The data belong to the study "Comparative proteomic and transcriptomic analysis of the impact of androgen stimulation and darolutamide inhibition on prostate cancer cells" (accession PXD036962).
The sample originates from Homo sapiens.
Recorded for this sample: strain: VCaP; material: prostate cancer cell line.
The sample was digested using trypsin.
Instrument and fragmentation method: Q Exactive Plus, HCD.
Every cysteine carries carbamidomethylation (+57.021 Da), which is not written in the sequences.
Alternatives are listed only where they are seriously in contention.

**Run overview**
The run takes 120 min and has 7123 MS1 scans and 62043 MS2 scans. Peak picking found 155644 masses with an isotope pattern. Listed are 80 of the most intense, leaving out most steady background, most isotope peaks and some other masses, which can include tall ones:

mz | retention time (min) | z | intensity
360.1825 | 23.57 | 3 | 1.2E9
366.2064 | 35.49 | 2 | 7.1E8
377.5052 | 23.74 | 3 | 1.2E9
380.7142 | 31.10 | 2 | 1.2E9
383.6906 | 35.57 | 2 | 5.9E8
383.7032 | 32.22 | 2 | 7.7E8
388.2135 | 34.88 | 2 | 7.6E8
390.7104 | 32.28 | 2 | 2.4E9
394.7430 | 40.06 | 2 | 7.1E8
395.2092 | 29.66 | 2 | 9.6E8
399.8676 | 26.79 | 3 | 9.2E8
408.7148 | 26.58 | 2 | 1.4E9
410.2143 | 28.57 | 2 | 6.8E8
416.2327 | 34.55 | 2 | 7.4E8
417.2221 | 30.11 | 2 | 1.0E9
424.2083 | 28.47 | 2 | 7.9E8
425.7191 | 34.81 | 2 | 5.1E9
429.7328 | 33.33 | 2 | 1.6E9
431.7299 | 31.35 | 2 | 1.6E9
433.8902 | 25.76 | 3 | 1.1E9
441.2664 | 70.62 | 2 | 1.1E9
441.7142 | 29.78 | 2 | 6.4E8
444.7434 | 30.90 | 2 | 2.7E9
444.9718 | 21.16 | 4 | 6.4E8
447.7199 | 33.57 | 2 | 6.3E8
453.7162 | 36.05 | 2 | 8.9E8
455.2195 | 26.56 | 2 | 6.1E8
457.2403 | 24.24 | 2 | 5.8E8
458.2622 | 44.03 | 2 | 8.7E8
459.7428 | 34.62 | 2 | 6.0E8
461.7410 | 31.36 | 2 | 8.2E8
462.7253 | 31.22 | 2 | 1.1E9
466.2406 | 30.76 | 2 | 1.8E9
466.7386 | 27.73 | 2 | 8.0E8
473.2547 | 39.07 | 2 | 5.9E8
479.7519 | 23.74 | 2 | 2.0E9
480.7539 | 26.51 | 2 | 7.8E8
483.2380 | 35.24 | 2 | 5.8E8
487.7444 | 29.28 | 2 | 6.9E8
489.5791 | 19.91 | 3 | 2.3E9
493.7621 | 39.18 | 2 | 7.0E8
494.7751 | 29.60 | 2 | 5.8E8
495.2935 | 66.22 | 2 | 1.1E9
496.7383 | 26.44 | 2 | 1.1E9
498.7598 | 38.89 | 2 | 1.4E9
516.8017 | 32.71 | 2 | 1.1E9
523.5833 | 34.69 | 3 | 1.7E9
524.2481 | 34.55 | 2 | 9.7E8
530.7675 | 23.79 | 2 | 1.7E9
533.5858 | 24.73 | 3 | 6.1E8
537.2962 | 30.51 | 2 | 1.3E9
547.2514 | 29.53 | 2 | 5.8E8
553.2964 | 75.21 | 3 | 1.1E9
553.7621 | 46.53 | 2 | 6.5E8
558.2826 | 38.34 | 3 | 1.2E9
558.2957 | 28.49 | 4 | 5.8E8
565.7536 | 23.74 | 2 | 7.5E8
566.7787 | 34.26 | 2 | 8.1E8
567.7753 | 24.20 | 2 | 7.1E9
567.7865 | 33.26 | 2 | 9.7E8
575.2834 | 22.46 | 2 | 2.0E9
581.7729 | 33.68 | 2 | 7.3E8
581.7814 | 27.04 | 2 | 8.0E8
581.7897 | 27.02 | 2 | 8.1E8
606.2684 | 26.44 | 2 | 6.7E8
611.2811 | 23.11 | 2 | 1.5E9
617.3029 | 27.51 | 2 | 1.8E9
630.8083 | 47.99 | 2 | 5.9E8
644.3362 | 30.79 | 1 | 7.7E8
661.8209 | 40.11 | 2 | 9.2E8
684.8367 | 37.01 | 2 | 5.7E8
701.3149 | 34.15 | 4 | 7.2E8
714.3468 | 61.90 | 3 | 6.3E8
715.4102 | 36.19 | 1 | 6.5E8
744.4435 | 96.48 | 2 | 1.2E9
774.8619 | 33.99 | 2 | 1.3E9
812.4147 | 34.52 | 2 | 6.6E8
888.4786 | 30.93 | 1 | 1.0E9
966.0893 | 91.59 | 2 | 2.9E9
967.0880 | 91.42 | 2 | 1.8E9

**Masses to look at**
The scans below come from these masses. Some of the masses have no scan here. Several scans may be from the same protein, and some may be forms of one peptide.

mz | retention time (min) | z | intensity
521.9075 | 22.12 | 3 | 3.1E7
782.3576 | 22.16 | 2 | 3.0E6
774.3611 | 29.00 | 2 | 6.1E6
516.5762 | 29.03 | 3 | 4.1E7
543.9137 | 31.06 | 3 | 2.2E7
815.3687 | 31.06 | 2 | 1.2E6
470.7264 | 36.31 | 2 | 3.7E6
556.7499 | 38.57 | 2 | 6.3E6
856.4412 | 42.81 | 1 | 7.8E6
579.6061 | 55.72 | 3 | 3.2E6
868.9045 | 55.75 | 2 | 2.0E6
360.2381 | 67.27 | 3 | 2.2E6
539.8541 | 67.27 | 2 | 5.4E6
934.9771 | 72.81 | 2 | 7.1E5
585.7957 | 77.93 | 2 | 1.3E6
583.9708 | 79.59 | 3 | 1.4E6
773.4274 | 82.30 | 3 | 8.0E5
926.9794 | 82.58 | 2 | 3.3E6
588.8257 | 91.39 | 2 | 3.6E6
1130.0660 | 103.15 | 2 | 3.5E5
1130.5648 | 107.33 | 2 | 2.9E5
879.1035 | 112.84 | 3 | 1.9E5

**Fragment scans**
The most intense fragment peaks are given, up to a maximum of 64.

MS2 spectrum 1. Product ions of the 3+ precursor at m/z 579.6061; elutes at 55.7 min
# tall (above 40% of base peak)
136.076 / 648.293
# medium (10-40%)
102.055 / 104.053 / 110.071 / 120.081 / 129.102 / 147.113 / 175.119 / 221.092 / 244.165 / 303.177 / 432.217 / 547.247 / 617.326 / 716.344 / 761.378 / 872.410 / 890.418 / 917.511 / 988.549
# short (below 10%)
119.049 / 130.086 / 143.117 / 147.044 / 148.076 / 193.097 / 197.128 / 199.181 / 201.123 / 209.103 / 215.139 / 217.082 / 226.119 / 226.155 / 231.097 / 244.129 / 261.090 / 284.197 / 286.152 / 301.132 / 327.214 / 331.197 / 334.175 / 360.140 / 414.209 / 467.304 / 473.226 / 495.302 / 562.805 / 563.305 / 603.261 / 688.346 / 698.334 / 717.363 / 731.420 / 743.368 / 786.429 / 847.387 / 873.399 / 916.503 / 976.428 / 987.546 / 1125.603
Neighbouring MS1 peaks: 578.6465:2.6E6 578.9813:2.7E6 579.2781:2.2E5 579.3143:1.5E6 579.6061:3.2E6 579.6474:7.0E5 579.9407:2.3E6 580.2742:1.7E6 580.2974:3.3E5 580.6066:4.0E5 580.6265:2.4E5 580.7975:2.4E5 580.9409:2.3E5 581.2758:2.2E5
Peaks accounted for:
y1 +R 175.12
y2 +Q 303.18
y3 +E 432.22
y4 +D 547.25
y5 +T 648.29
y6 +L 761.38
y7 +E 890.42
b2 +DK 244.13
b5 +TEE 603.26
b6 +L 716.34
b7 +M 847.39
b8 +E 976.43
y2-NH3 286.15
y3-H2O 414.21
y6-H2O 743.37
y7-H2O 872.41
y7-NH3 873.40
b2-H2O 226.12
b6-H2O 698.33
a6 688.35
internal LT-H2O 197.13
internal LT 215.14
internal TD 217.08
internal TE 231.10
internal ME 261.09
internal TEE 360.14
internal TEEL 473.23
imm(E) 102.06
imm(M) 104.05
Rank 1: DKTEELMELTDEQR (0.98)
Protein: Ubiquitin carboxyl-terminal hydrolase 47 (USP47, Q96K76)
Likely interfering peptide: YGLIYHASLVGQTSPK, charge 3, m/z 578.65; its peaks: y1 147.11, b2 221.09, y2 244.17, y3 331.20, b3 334.18, y6 617.33, y9 916.50, y10 987.55

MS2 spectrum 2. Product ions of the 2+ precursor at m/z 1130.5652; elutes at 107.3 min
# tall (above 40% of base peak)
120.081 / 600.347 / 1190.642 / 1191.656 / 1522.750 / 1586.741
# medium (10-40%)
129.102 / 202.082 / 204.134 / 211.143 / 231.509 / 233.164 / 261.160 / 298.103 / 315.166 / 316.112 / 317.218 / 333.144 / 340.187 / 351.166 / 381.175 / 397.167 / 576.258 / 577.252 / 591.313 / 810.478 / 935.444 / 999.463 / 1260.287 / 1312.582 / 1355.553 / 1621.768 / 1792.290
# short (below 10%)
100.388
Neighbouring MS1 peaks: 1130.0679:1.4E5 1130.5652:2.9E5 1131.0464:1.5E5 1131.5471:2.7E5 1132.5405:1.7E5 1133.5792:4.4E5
Peaks accounted for:
y2 +GK 204.13
y3 +L 317.22
y5 +PW 600.35
y7 +PL 810.48
y11 1190.64
b2 +SN 202.08
b3 +L 315.17
y1-H2O 129.10
internal EPL 340.19
internal EPGP 381.18
internal PGPEPL 591.31
imm(F) 120.08
y11 isotope 1191.66
Rank 1: SNLMM[Oxidation]SLFEPGPEPLPWLGK via the M+1 peak (0.50); SNLM[Oxidation]MSLFEPGPEPLPWLGK via the M+1 peak (0.40)
Protein: Integrator complex subunit 14 (INTS14, Q96SY0)

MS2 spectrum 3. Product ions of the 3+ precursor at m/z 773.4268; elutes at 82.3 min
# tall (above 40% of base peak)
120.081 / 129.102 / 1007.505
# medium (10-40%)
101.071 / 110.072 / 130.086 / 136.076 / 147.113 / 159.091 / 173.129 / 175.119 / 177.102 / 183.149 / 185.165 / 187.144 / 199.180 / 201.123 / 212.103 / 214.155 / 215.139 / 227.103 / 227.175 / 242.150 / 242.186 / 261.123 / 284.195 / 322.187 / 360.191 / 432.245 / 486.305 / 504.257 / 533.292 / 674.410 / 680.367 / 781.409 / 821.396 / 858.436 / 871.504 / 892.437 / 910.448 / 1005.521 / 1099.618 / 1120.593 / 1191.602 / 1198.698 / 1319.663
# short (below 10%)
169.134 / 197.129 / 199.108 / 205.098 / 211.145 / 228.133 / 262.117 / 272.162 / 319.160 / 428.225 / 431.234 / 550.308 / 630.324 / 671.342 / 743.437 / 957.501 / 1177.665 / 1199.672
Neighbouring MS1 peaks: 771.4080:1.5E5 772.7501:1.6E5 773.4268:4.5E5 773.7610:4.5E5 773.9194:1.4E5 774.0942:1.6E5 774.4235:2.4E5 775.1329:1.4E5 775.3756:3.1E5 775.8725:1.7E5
Peaks accounted for:
y1 +K 147.11
y3 +GD 319.16
y4 +L 432.25
y5 +T 533.29
y6 +F 680.37
y7 +T 781.41
y8 +E 910.45
y9 +P 1007.51
y9++ 504.26
y10 +L 1120.59
b2 +LK 242.19
b7 743.44
b8 +Q 871.50
b10 +LD 1099.62
b10++ 550.31
b11 +V 1198.70
y1-H2O 129.10
y1-NH3 130.09
y8-H2O 892.44
internal LP-CO 183.15
internal TL-CO 187.14
internal TL-H2O 197.13
internal PE-CO 199.11
internal LP 211.15
internal QL-CO 214.16
internal TL 215.14
internal PE 227.10
internal QL 242.15
internal PY 261.12
internal TLG 272.16
internal PYV 360.19
internal PYVAAQ 630.32
imm(Q) 101.07
imm(F) 120.08
imm(Y) 136.08
Rank 1: LKPYVAAQLDVLPETFTLGDK (0.99)
Protein: Receptor-type tyrosine-protein phosphatase F (PTPRF, P10586)

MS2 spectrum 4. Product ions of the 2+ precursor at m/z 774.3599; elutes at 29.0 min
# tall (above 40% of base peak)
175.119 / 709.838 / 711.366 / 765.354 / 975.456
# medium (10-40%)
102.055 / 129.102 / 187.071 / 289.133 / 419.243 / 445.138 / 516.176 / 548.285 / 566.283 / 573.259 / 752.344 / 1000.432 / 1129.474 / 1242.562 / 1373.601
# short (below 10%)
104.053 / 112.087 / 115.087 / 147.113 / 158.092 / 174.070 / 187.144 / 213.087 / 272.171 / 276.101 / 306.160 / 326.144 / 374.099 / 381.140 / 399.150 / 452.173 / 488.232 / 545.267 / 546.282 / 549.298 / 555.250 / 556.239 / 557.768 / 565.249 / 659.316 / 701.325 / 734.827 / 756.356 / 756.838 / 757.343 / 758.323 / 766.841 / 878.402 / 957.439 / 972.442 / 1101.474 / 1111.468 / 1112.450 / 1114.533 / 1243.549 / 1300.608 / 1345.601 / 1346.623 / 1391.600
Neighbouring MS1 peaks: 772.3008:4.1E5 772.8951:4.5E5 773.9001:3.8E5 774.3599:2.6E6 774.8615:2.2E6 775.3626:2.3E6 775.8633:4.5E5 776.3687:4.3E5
Peaks accounted for:
y1 +R 175.12
y2 +M 306.16
y3 +I 419.24
y4 +E 548.29
y7 +SNE 878.40
y8 +P 975.46
y8++ 488.23
y9++ +R 566.28
y11++ +GE 659.32
y12++ +T 709.84
b5 573.26
b7 +PS 757.34
b9 +NE 1000.43
b10 +E 1129.47
b11 +I 1242.56
b12 +M 1373.60
y1-NH3 158.09
y2-NH3 289.13
y8-H2O 957.44
y9-NH3 1114.53
y9-NH3++ 557.77
y12-NH3++ 701.33
b2-H2O 213.09
b4-H2O 399.15
b5-H2O 555.25
b5-NH3 556.24
b10-H2O 1111.47
b10-NH3 1112.45
a1 102.06
a5 545.27
a9 972.44
a10 1101.47
a12 1345.60
prec-H2O++ 765.35
internal GE 187.07
imm(M) 104.05
imm(R-NH3) 112.09
Rank 1: ETGERPSNEEIMR (0.99)
Protein: Mitochondrial proton/calcium exchanger protein (LETM1, O95202)

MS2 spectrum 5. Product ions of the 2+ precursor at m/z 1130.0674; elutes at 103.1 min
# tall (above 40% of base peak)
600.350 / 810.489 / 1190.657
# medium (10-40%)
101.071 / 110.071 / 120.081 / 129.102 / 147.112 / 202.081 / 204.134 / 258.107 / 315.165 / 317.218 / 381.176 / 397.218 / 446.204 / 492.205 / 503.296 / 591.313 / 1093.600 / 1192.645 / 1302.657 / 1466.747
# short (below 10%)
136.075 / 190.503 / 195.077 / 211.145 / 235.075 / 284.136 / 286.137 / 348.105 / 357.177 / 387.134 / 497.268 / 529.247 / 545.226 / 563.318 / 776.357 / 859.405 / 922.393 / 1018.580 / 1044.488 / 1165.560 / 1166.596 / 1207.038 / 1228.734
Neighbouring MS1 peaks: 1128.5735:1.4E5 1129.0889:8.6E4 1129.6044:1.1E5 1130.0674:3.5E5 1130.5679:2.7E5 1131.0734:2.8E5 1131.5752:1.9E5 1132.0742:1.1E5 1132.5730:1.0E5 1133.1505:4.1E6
Peaks accounted for:
y1 +K 147.11
y2 +G 204.13
y3 +L 317.22
y4 +W 503.30
y5 +P 600.35
y7 +PL 810.49
y10 +GPE 1093.60
y11 +P 1190.66
b2 +SN 202.08
b3 +L 315.17
b4 +M 446.20
y1-H2O 129.10
y12-NH3 1302.66
internal PL 211.15
internal M[Oxidation]S 235.08
internal PW 284.14
internal EPGP 381.18
internal PGPEPL 591.31
imm(F) 120.08
Rank 1: SNLMM[Oxidation]SLFEPGPEPLPWLGK (0.95)
Protein: Integrator complex subunit 14 (INTS14, Q96SY0)

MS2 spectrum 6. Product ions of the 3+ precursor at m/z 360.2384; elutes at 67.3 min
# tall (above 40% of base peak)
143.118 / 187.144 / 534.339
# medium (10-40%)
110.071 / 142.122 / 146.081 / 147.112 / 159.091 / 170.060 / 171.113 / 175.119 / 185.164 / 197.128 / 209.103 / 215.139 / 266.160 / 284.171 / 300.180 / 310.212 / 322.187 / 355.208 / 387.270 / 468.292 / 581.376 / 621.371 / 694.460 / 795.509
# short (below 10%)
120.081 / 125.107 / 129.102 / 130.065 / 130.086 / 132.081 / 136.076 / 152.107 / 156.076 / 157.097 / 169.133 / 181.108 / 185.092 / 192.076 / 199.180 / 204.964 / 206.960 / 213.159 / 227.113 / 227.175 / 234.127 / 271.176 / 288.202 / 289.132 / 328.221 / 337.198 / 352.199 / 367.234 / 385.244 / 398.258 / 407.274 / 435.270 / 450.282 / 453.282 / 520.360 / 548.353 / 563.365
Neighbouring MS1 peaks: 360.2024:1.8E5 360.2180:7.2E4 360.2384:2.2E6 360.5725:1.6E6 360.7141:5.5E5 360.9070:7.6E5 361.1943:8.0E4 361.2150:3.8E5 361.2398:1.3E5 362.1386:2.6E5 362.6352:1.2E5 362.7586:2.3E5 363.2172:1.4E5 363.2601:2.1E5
Peaks accounted for:
y1 +K 147.11
y2 +H 284.17
y3 +A 355.21
y4 +L 468.29
y5 +L 581.38
y6 +I 694.46
y7 +T 795.51
y7++ 398.26
b2 +AV 171.11
b4 +LT 385.24
y1-H2O 129.10
y1-NH3 130.09
y2-H2O 266.16
y3-H2O 337.20
y4-H2O 450.28
b4-H2O 367.23
a2 143.12
internal LTI-H2O 310.21
internal LAH 322.19
internal LTI 328.22
internal LLAH 435.27
imm(H) 110.07
Rank 1: AVLTILLAHK (0.99)
Protein: Zinc finger C3HC-type protein 1 (ZC3HC1, Q86WB0)

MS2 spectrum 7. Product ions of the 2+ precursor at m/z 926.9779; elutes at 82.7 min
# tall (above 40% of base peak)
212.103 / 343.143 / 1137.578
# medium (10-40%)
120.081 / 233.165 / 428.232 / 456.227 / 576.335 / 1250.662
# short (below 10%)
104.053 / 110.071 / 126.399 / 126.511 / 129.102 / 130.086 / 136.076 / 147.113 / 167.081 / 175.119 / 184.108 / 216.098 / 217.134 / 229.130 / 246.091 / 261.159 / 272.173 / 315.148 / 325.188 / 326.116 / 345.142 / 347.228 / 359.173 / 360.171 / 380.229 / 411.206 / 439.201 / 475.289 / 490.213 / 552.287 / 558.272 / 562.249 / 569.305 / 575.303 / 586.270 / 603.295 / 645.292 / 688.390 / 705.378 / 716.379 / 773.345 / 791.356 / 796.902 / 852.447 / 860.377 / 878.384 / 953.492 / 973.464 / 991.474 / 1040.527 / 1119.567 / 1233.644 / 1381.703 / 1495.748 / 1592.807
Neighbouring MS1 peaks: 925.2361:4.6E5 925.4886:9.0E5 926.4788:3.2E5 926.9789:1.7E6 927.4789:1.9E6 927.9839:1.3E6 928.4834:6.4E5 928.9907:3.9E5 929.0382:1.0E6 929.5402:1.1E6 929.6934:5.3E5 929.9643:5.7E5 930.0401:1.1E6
Peaks accounted for:
y1 +K 147.11
y3 +SL 347.23
y4 +Q 475.29
y5 +T 576.34
y6 +E 705.38
y7 +F 852.45
y8 +T 953.49
y9 +S 1040.53
y10 +P 1137.58
y11 +L 1250.66
y12 +M 1381.70
y13 +N 1495.75
y14 +P 1592.81
y14++ 796.90
b2 +LF 261.16
b5 +PNM 603.30
b6 +L 716.38
y1-H2O 129.10
y1-NH3 130.09
y10-H2O 1119.57
y11-NH3 1233.64
b5-NH3 586.27
a2 233.17
a5 575.30
a6 688.39
internal PN-CO 184.11
internal PN 212.10
internal QS 216.10
internal NM 246.09
internal PNM 343.14
internal FPN 359.17
internal PNML 456.23
internal FPNM 490.21
internal PSTFE 562.25
imm(M) 104.05
imm(F) 120.08
Rank 1: LFPNMLPSTFETQSLK (0.99)
Protein: Mitochondrial proton/calcium exchanger protein (LETM1, O95202)

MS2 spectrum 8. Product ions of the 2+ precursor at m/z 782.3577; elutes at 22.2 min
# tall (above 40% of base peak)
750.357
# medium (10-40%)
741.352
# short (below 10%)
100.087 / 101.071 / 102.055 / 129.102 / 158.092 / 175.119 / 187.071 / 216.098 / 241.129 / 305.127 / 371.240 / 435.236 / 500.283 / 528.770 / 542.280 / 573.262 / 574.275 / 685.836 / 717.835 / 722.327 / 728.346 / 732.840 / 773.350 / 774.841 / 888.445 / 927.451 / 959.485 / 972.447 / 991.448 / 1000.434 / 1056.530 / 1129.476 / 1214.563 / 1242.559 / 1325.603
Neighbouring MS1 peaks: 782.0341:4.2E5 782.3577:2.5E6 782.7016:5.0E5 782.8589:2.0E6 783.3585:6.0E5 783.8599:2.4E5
Compared with scan 4, this peptide measures about 16.00 Da heavier. Shared peaks include that scan's b5, b9, b10, b11 and y1. Moved by the same mass, divided by the ion's charge: scan 4's y3 to 435.24, y8 to 991.45, y9++ to 574.28, y12++ to 717.84.
Peaks accounted for:
y1 +R 175.12
y3 +IM[Oxidation] 435.24
y8 991.45
y9++ +R 574.28
y12++ +TGE 717.84
b5 573.26
b9 1000.43
b10 +E 1129.48
b11 +I 1242.56
y1-NH3 158.09
y2-NH3 305.13
y3-CH4SO 371.24
y4-CH4SO 500.28
y8-CH4SO 927.45
y9-CH4SO++ 542.28
y12-CH4SO++ 685.84
b12-CH4SO 1325.60
a1 102.06
a11 1214.56
prec-CH4SO++ 750.36
prec-H2O++ 773.35
Rank 1: ETGERPSNEEIM[Oxidation]R (0.99)
Protein: Mitochondrial proton/calcium exchanger protein (LETM1, O95202)

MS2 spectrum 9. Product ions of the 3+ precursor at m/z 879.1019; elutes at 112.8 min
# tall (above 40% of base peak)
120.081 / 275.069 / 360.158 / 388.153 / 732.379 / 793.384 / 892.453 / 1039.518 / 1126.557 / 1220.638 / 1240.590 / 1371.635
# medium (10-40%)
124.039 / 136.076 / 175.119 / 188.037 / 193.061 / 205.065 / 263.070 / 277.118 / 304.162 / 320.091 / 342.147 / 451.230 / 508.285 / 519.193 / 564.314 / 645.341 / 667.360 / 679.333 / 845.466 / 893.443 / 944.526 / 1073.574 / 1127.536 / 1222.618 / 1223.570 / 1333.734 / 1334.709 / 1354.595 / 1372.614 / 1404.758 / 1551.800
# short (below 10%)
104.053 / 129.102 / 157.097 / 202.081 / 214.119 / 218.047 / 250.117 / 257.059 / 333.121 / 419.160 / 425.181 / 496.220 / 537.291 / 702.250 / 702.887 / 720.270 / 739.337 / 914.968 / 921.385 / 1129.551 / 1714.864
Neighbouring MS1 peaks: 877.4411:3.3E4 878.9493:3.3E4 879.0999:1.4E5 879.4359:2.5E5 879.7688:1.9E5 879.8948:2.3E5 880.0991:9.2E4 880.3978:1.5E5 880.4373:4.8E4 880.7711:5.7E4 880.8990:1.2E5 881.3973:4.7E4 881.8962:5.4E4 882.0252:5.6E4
Peaks accounted for:
y1 +R 175.12
y4 +SFV 508.29
y5 +H 645.34
y6 +S 732.38
y7 +I 845.47
y8 +V 944.53
y9 +E 1073.57
y9++ 537.29
y10 +F 1220.64
y11 +L 1333.73
y11++ 667.36
y12 +A 1404.76
y12++ 702.89
y14 +YF 1714.86
y15++ +N 914.97
b2 +VG 157.10
b4 +M[Oxidation]D 419.16
b9 921.39
a2 129.10
internal GM[Oxidation]D 320.09
internal NYF 425.18
internal NYFA 496.22
imm(M) 104.05
imm(F) 120.08
imm(Y) 136.08
Rank 1: VGM[Oxidation]DSTTVNYFALFEVISHSFVR (0.99)
Protein: Sorting nexin-27 (SNX27, Q96L92)

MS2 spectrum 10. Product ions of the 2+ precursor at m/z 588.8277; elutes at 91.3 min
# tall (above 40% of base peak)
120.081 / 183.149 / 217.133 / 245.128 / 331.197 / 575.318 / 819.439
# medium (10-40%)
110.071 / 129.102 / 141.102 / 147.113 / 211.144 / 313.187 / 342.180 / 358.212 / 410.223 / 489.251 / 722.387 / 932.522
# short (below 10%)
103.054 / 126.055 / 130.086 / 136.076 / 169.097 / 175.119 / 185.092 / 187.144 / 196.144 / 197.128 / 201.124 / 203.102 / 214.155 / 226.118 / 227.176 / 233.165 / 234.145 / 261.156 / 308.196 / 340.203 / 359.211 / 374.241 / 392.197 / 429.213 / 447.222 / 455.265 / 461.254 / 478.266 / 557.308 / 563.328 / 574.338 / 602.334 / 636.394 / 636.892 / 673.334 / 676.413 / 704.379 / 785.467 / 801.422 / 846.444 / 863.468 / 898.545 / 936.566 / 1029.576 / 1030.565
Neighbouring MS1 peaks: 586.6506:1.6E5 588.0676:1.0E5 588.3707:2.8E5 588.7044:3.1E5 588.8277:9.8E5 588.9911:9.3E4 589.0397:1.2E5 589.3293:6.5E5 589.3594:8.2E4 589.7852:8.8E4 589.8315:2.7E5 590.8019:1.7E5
Peaks accounted for:
y1 +K 147.11
y2 +S 234.15
y3 +P 331.20
y4 +F 478.27
y5 +P 575.32
y6 +F 722.39
y7 +P 819.44
y7++ 410.22
y8 +L 932.52
y9 +P 1029.58
b2 +FP 245.13
b3 +L 358.21
b4 +P 455.27
b5 +F 602.33
y1-H2O 129.10
y1-NH3 130.09
y3-H2O 313.19
y5-H2O 557.31
y6-H2O 704.38
y7-H2O 801.42
b3-H2O 340.20
a2 217.13
a5 574.34
internal PL-CO 183.15
internal PS 185.09
internal PL 211.14
internal PLP 308.20
internal PFP 342.18
internal FPF 392.20
internal PFPS 429.21
internal PFPF 489.25
internal PFPFPS 673.33
imm(F) 120.08
Rank 1: FPLPFPFPSK (0.99)
Protein: Integrator complex subunit 14 (INTS14, Q96SY0)

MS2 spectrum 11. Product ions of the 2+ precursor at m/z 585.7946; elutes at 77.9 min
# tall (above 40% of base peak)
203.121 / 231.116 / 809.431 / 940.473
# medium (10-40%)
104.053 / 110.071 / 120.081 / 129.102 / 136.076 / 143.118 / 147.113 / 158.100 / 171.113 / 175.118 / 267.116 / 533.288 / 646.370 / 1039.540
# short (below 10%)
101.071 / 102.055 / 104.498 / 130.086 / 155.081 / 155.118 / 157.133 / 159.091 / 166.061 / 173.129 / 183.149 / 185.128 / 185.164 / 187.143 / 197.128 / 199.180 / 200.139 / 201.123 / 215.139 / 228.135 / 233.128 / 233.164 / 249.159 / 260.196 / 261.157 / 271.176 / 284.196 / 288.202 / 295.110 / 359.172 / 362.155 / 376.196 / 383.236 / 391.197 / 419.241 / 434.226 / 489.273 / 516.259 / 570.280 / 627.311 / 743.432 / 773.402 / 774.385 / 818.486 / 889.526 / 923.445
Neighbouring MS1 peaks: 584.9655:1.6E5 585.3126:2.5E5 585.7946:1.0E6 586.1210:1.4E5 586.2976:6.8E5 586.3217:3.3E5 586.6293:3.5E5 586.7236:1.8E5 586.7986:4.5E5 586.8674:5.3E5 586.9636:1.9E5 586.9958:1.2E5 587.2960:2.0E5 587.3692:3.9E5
Peaks accounted for:
y1 +R 175.12
y2 +L 288.20
y3 +M 419.24
y4 +N 533.29
y5 +L 646.37
y6 +Y 809.43
y7 +M 940.47
y8 +V 1039.54
b2 +MV 231.12
b3 +M 362.16
y2-NH3 271.18
y4-NH3 516.26
y7-NH3 923.45
a2 203.12
internal LN-CO 200.14
internal LN 228.14
internal MY-CO 267.12
internal MY 295.11
internal LNM 359.17
internal YLN 391.20
imm(M) 104.05
imm(Y) 136.08
Rank 1: MVMYLNMLR (0.99)
Protein: Sorting nexin-27 (SNX27, Q96L92)

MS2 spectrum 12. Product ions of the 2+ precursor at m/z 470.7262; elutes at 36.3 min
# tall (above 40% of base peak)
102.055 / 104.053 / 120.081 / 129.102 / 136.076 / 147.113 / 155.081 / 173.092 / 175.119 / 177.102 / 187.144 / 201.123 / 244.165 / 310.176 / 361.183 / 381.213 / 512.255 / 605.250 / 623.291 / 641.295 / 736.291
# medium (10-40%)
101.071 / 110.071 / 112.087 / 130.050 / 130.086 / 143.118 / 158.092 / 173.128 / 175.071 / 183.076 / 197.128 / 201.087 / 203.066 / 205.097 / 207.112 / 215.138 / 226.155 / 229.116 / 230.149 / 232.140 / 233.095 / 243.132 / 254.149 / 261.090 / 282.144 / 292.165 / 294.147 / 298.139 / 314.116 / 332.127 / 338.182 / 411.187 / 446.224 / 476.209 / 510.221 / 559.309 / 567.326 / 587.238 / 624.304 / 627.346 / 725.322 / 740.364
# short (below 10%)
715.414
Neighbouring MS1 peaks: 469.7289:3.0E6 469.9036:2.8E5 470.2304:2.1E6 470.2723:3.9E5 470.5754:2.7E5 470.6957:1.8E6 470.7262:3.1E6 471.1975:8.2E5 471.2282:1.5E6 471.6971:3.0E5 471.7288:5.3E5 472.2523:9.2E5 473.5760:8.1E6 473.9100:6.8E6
Peaks accounted for:
y1 +K 147.11
y2 +Y 310.18
y3 +A 381.21
y4 +M 512.26
y5 +E 641.30
y6 +V 740.36
b2 +EA 201.09
y1-H2O 129.10
y1-NH3 130.09
y2-H2O 292.17
y5-H2O 623.29
b2-H2O 183.08
b3-H2O 282.14
b4-H2O 411.19
a1 102.06
a2 173.09
internal EMA-H2O 314.12
internal EMA 332.13
imm(M) 104.05
imm(Y) 136.08
Rank 1: EAVEMAYK (0.99)
Protein: Ubiquitin carboxyl-terminal hydrolase 47 (USP47, Q96K76)
Likely interfering peptide: GFMEDEGR, charge 2, m/z 470.70; its peaks: y1 175.12, b2 205.10, y2 232.14, y3 361.18, y4 476.21, y5 605.25, y6 736.29

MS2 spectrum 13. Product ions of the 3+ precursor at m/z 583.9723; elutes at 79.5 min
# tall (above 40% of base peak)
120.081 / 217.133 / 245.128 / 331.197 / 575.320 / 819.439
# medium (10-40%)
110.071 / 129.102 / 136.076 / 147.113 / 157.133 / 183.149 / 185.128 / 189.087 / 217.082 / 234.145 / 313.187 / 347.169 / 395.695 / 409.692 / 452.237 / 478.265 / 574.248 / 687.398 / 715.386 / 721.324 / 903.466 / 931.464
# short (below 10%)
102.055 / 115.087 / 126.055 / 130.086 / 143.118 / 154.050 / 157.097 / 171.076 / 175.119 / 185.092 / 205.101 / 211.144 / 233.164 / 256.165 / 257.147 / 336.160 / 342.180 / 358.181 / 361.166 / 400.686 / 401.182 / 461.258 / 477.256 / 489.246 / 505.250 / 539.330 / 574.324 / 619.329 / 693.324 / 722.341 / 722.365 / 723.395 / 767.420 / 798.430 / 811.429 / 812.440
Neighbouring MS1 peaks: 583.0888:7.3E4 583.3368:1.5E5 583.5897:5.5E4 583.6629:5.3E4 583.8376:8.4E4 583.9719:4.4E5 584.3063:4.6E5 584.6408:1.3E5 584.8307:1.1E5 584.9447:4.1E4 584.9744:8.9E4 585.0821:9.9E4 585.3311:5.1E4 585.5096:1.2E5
Relative to scan 10, the neutral mass is about 573.25 Da heavier. Recurring here: scan 10's y1, y2, y3, y4, y5 and y7. Shifted by that mass: scan 10's b3 to 931.46 (b8 here).
Peaks accounted for:
y1 +K 147.11
y2 +S 234.15
y3 +P 331.20
y4 +F 478.27
y5 +P 575.32
y7 +PF 819.44
y13++ 767.42
b2 +SE 217.08
b6 721.32
b6++ 361.17
b7++ +P 409.69
b8 +L 931.46
y1-H2O 129.10
y1-NH3 130.09
y3-H2O 313.19
y3-H2O++ 157.10
y12-NH3++ 715.39
b7-H2O++ 400.69
b7-NH3++ 401.18
a2 189.09
a8 903.47
internal PL-CO 183.15
internal PS 185.09
internal PL 211.14
internal FP-CO 217.13
internal FP 245.13
internal PFP 342.18
internal SNR 358.18
internal PFPF 489.25
internal SNRF 505.25
imm(E) 102.06
imm(F) 120.08
Rank 1: SESNRFPLPFPFPSK (0.99)
Protein: Integrator complex subunit 14 (INTS14, Q96SY0)

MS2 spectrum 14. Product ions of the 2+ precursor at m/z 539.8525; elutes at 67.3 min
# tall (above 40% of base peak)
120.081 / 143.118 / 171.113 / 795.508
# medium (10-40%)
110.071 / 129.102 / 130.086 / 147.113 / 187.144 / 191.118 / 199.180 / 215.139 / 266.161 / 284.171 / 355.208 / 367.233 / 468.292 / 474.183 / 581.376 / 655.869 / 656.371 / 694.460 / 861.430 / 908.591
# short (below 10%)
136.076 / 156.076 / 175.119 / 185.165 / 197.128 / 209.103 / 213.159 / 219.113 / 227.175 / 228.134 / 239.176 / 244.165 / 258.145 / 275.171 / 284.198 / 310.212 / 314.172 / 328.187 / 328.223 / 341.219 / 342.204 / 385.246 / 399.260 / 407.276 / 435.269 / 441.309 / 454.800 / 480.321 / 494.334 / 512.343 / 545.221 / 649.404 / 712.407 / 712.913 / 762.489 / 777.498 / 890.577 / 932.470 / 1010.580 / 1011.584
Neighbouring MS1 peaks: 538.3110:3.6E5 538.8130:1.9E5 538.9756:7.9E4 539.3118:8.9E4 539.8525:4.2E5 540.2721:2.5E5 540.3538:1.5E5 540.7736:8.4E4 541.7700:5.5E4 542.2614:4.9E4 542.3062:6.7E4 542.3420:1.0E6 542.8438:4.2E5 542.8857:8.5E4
Same neutral mass as scan 6, in a different charge state and at about the same time. Recurring here: scan 6's b4, y1, y2, y3, y4, y5, y6 and y7.
Peaks accounted for:
y1 +K 147.11
y2 +H 284.17
y3 +A 355.21
y4 +L 468.29
y5 +L 581.38
y6 +I 694.46
y7 +T 795.51
y8 +L 908.59
y8++ 454.80
b2 +AV 171.11
b3 +L 284.20
b4 +T 385.25
y1-H2O 129.10
y1-NH3 130.09
y2-H2O 266.16
y7-H2O 777.50
y8-H2O 890.58
b4-H2O 367.23
b5-H2O 480.32
a2 143.12
internal VL-CO 185.17
internal LT-CO 187.14
internal LT-H2O 197.13
internal IL-CO 199.18
internal AH 209.10
internal VL 213.16
internal LT 215.14
internal IL 227.18
internal LTI-H2O 310.21
internal LTI 328.22
internal LLAH 435.27
internal LTIL 441.31
imm(H) 110.07
Rank 1: AVLTILLAHK (0.99)
Protein: Zinc finger C3HC-type protein 1 (ZC3HC1, Q86WB0)

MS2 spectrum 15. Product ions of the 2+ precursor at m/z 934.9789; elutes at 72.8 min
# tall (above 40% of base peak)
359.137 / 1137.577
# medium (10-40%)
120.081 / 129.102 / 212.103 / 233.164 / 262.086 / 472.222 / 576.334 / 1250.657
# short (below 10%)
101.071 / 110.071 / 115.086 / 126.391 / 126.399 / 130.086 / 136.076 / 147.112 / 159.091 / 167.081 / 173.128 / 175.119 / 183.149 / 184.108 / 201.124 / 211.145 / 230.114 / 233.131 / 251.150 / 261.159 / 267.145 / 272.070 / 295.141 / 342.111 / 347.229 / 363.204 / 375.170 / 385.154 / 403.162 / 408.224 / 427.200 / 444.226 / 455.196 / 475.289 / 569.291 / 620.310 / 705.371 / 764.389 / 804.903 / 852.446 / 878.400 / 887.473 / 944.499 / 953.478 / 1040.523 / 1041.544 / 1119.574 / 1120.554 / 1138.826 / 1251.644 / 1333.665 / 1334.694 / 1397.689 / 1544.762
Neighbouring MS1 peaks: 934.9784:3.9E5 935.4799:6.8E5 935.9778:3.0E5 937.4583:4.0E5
Against scan 7, this peptide measures about 16.00 Da heavier. Recurring here: scan 7's y4, y5, y6, y7, y8, y9, y10 and y11. Moved by the same mass, divided by the ion's charge: scan 7's y12 to 1397.69, y14++ to 804.90.
Peaks accounted for:
y1 +K 147.11
y3 +SL 347.23
y4 +Q 475.29
y5 +T 576.33
y6 +E 705.37
y7 +F 852.45
y8 +T 953.48
y9 +S 1040.52
y10 +P 1137.58
y10++ 569.29
y11 +L 1250.66
y12 +M[Oxidation] 1397.69
y14++ +PN 804.90
b2 +LF 261.16
y1-H2O 129.10
y1-NH3 130.09
y10-H2O 1119.57
y10-NH3 1120.55
a2 233.16
internal SL-CO 173.13
internal LP-CO 183.15
internal PN-CO 184.11
internal SL 201.12
internal LP 211.15
internal PN 212.10
internal TQ 230.11
internal NM[Oxidation] 262.09
internal PNM[Oxidation] 359.14
internal NM[Oxidation]L 375.17
internal PNM[Oxidation]L 472.22
imm(Q) 101.07
imm(F) 120.08
Rank 1: LFPNM[Oxidation]LPSTFETQSLK (0.99)
Protein: Mitochondrial proton/calcium exchanger protein (LETM1, O95202)

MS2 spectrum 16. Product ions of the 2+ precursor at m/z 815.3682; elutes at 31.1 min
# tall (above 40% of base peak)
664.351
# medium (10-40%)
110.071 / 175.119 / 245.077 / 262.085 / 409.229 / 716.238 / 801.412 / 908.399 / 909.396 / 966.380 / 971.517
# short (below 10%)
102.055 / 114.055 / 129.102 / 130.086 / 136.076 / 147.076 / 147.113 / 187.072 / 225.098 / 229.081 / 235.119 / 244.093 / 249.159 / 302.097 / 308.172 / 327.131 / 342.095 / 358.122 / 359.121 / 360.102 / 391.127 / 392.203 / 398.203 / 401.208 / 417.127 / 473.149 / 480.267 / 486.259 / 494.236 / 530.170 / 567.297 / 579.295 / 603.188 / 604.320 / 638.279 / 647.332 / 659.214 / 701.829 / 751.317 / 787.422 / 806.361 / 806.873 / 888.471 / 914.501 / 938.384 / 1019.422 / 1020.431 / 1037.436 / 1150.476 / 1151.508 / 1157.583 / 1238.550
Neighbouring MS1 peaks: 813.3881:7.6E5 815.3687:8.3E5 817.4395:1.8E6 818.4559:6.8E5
Peaks accounted for:
y1 +R 175.12
y3 +PH 409.23
y4 +A 480.27
y5 +S 567.30
y6 +P 664.35
y7 +H 801.41
y7++ 401.21
y8 +I 914.50
y9 +G 971.52
y9++ 486.26
y11 +GE 1157.58
y11++ 579.30
b1 +[Acetyl]-A 114.06
b2 +D 229.08
b3 +E 358.12
b4 +D 473.15
b5 +G 530.17
b6 +E 659.21
b7 +G 716.24
b9 +IH 966.38
b11 +PS 1150.48
y3-NH3 392.20
y6-NH3 647.33
a9 938.38
prec-H2O++ 806.36
internal GE 187.07
internal HP 235.12
internal GEG 244.09
internal DE 245.08
internal EDG 302.10
internal GIH 308.17
internal DED-H2O 342.10
internal DGEG 359.12
internal DED 360.10
internal DEDG 417.13
imm(E) 102.06
imm(H) 110.07
Rank 1: [Acetyl]-ADEDGEGIHPSAPHR (0.99)
Protein: Sorting nexin-27 (SNX27, Q96L92)

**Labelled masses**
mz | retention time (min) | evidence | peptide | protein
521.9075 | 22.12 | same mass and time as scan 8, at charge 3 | ETGERPSNEEIM[Oxidation]R | LETM1
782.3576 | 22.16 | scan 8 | ETGERPSNEEIM[Oxidation]R | LETM1
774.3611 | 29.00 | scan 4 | ETGERPSNEEIMR | LETM1
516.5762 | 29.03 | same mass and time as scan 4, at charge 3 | ETGERPSNEEIMR | LETM1
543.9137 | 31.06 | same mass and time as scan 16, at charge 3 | [Acetyl]-ADEDGEGIHPSAPHR | SNX27
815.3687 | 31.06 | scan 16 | [Acetyl]-ADEDGEGIHPSAPHR | SNX27
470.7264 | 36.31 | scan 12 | EAVEMAYK | USP47
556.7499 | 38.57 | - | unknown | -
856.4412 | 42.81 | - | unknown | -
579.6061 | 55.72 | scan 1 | DKTEELMELTDEQR | USP47
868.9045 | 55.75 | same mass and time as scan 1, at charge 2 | DKTEELMELTDEQR | USP47
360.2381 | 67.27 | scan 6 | AVLTILLAHK | ZC3HC1
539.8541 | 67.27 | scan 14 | AVLTILLAHK | ZC3HC1
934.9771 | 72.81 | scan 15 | LFPNM[Oxidation]LPSTFETQSLK | LETM1
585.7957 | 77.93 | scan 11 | MVMYLNMLR | SNX27
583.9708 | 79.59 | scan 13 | SESNRFPLPFPFPSK | INTS14
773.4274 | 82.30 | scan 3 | LKPYVAAQLDVLPETFTLGDK | PTPRF
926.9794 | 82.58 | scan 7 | LFPNMLPSTFETQSLK | LETM1
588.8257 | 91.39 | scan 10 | FPLPFPFPSK | INTS14
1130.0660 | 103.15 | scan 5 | SNLMM[Oxidation]SLFEPGPEPLPWLGK | INTS14
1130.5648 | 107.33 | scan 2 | SNLMM[Oxidation]SLFEPGPEPLPWLGK via the M+1 peak (site uncertain) | INTS14
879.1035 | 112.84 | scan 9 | VGM[Oxidation]DSTTVNYFALFEVISHSFVR | SNX27

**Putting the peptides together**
- Scans 1 and 12: 2 peptides of Ubiquitin carboxyl-terminal hydrolase 47 (USP47, Q96K76). These scans cover residues 636-643 and 1319-1332 of its 1375 residues.
- Scans 2, 5, 10 and 13: 3 peptides of Integrator complex subunit 14 (INTS14, Q96SY0). These scans cover residues 137-151 and 346-365 of its 518 residues.
- Scans 4, 7, 8 and 15: 2 peptides of Mitochondrial proton/calcium exchanger protein (LETM1, O95202). These scans cover residues 231-246 and 295-307 of its 739 residues.
- Scans 9, 11 and 16: 3 peptides of Sorting nexin-27 (SNX27, Q96L92). These scans cover residues 2-16, 308-330 and 411-419 of its 541 residues.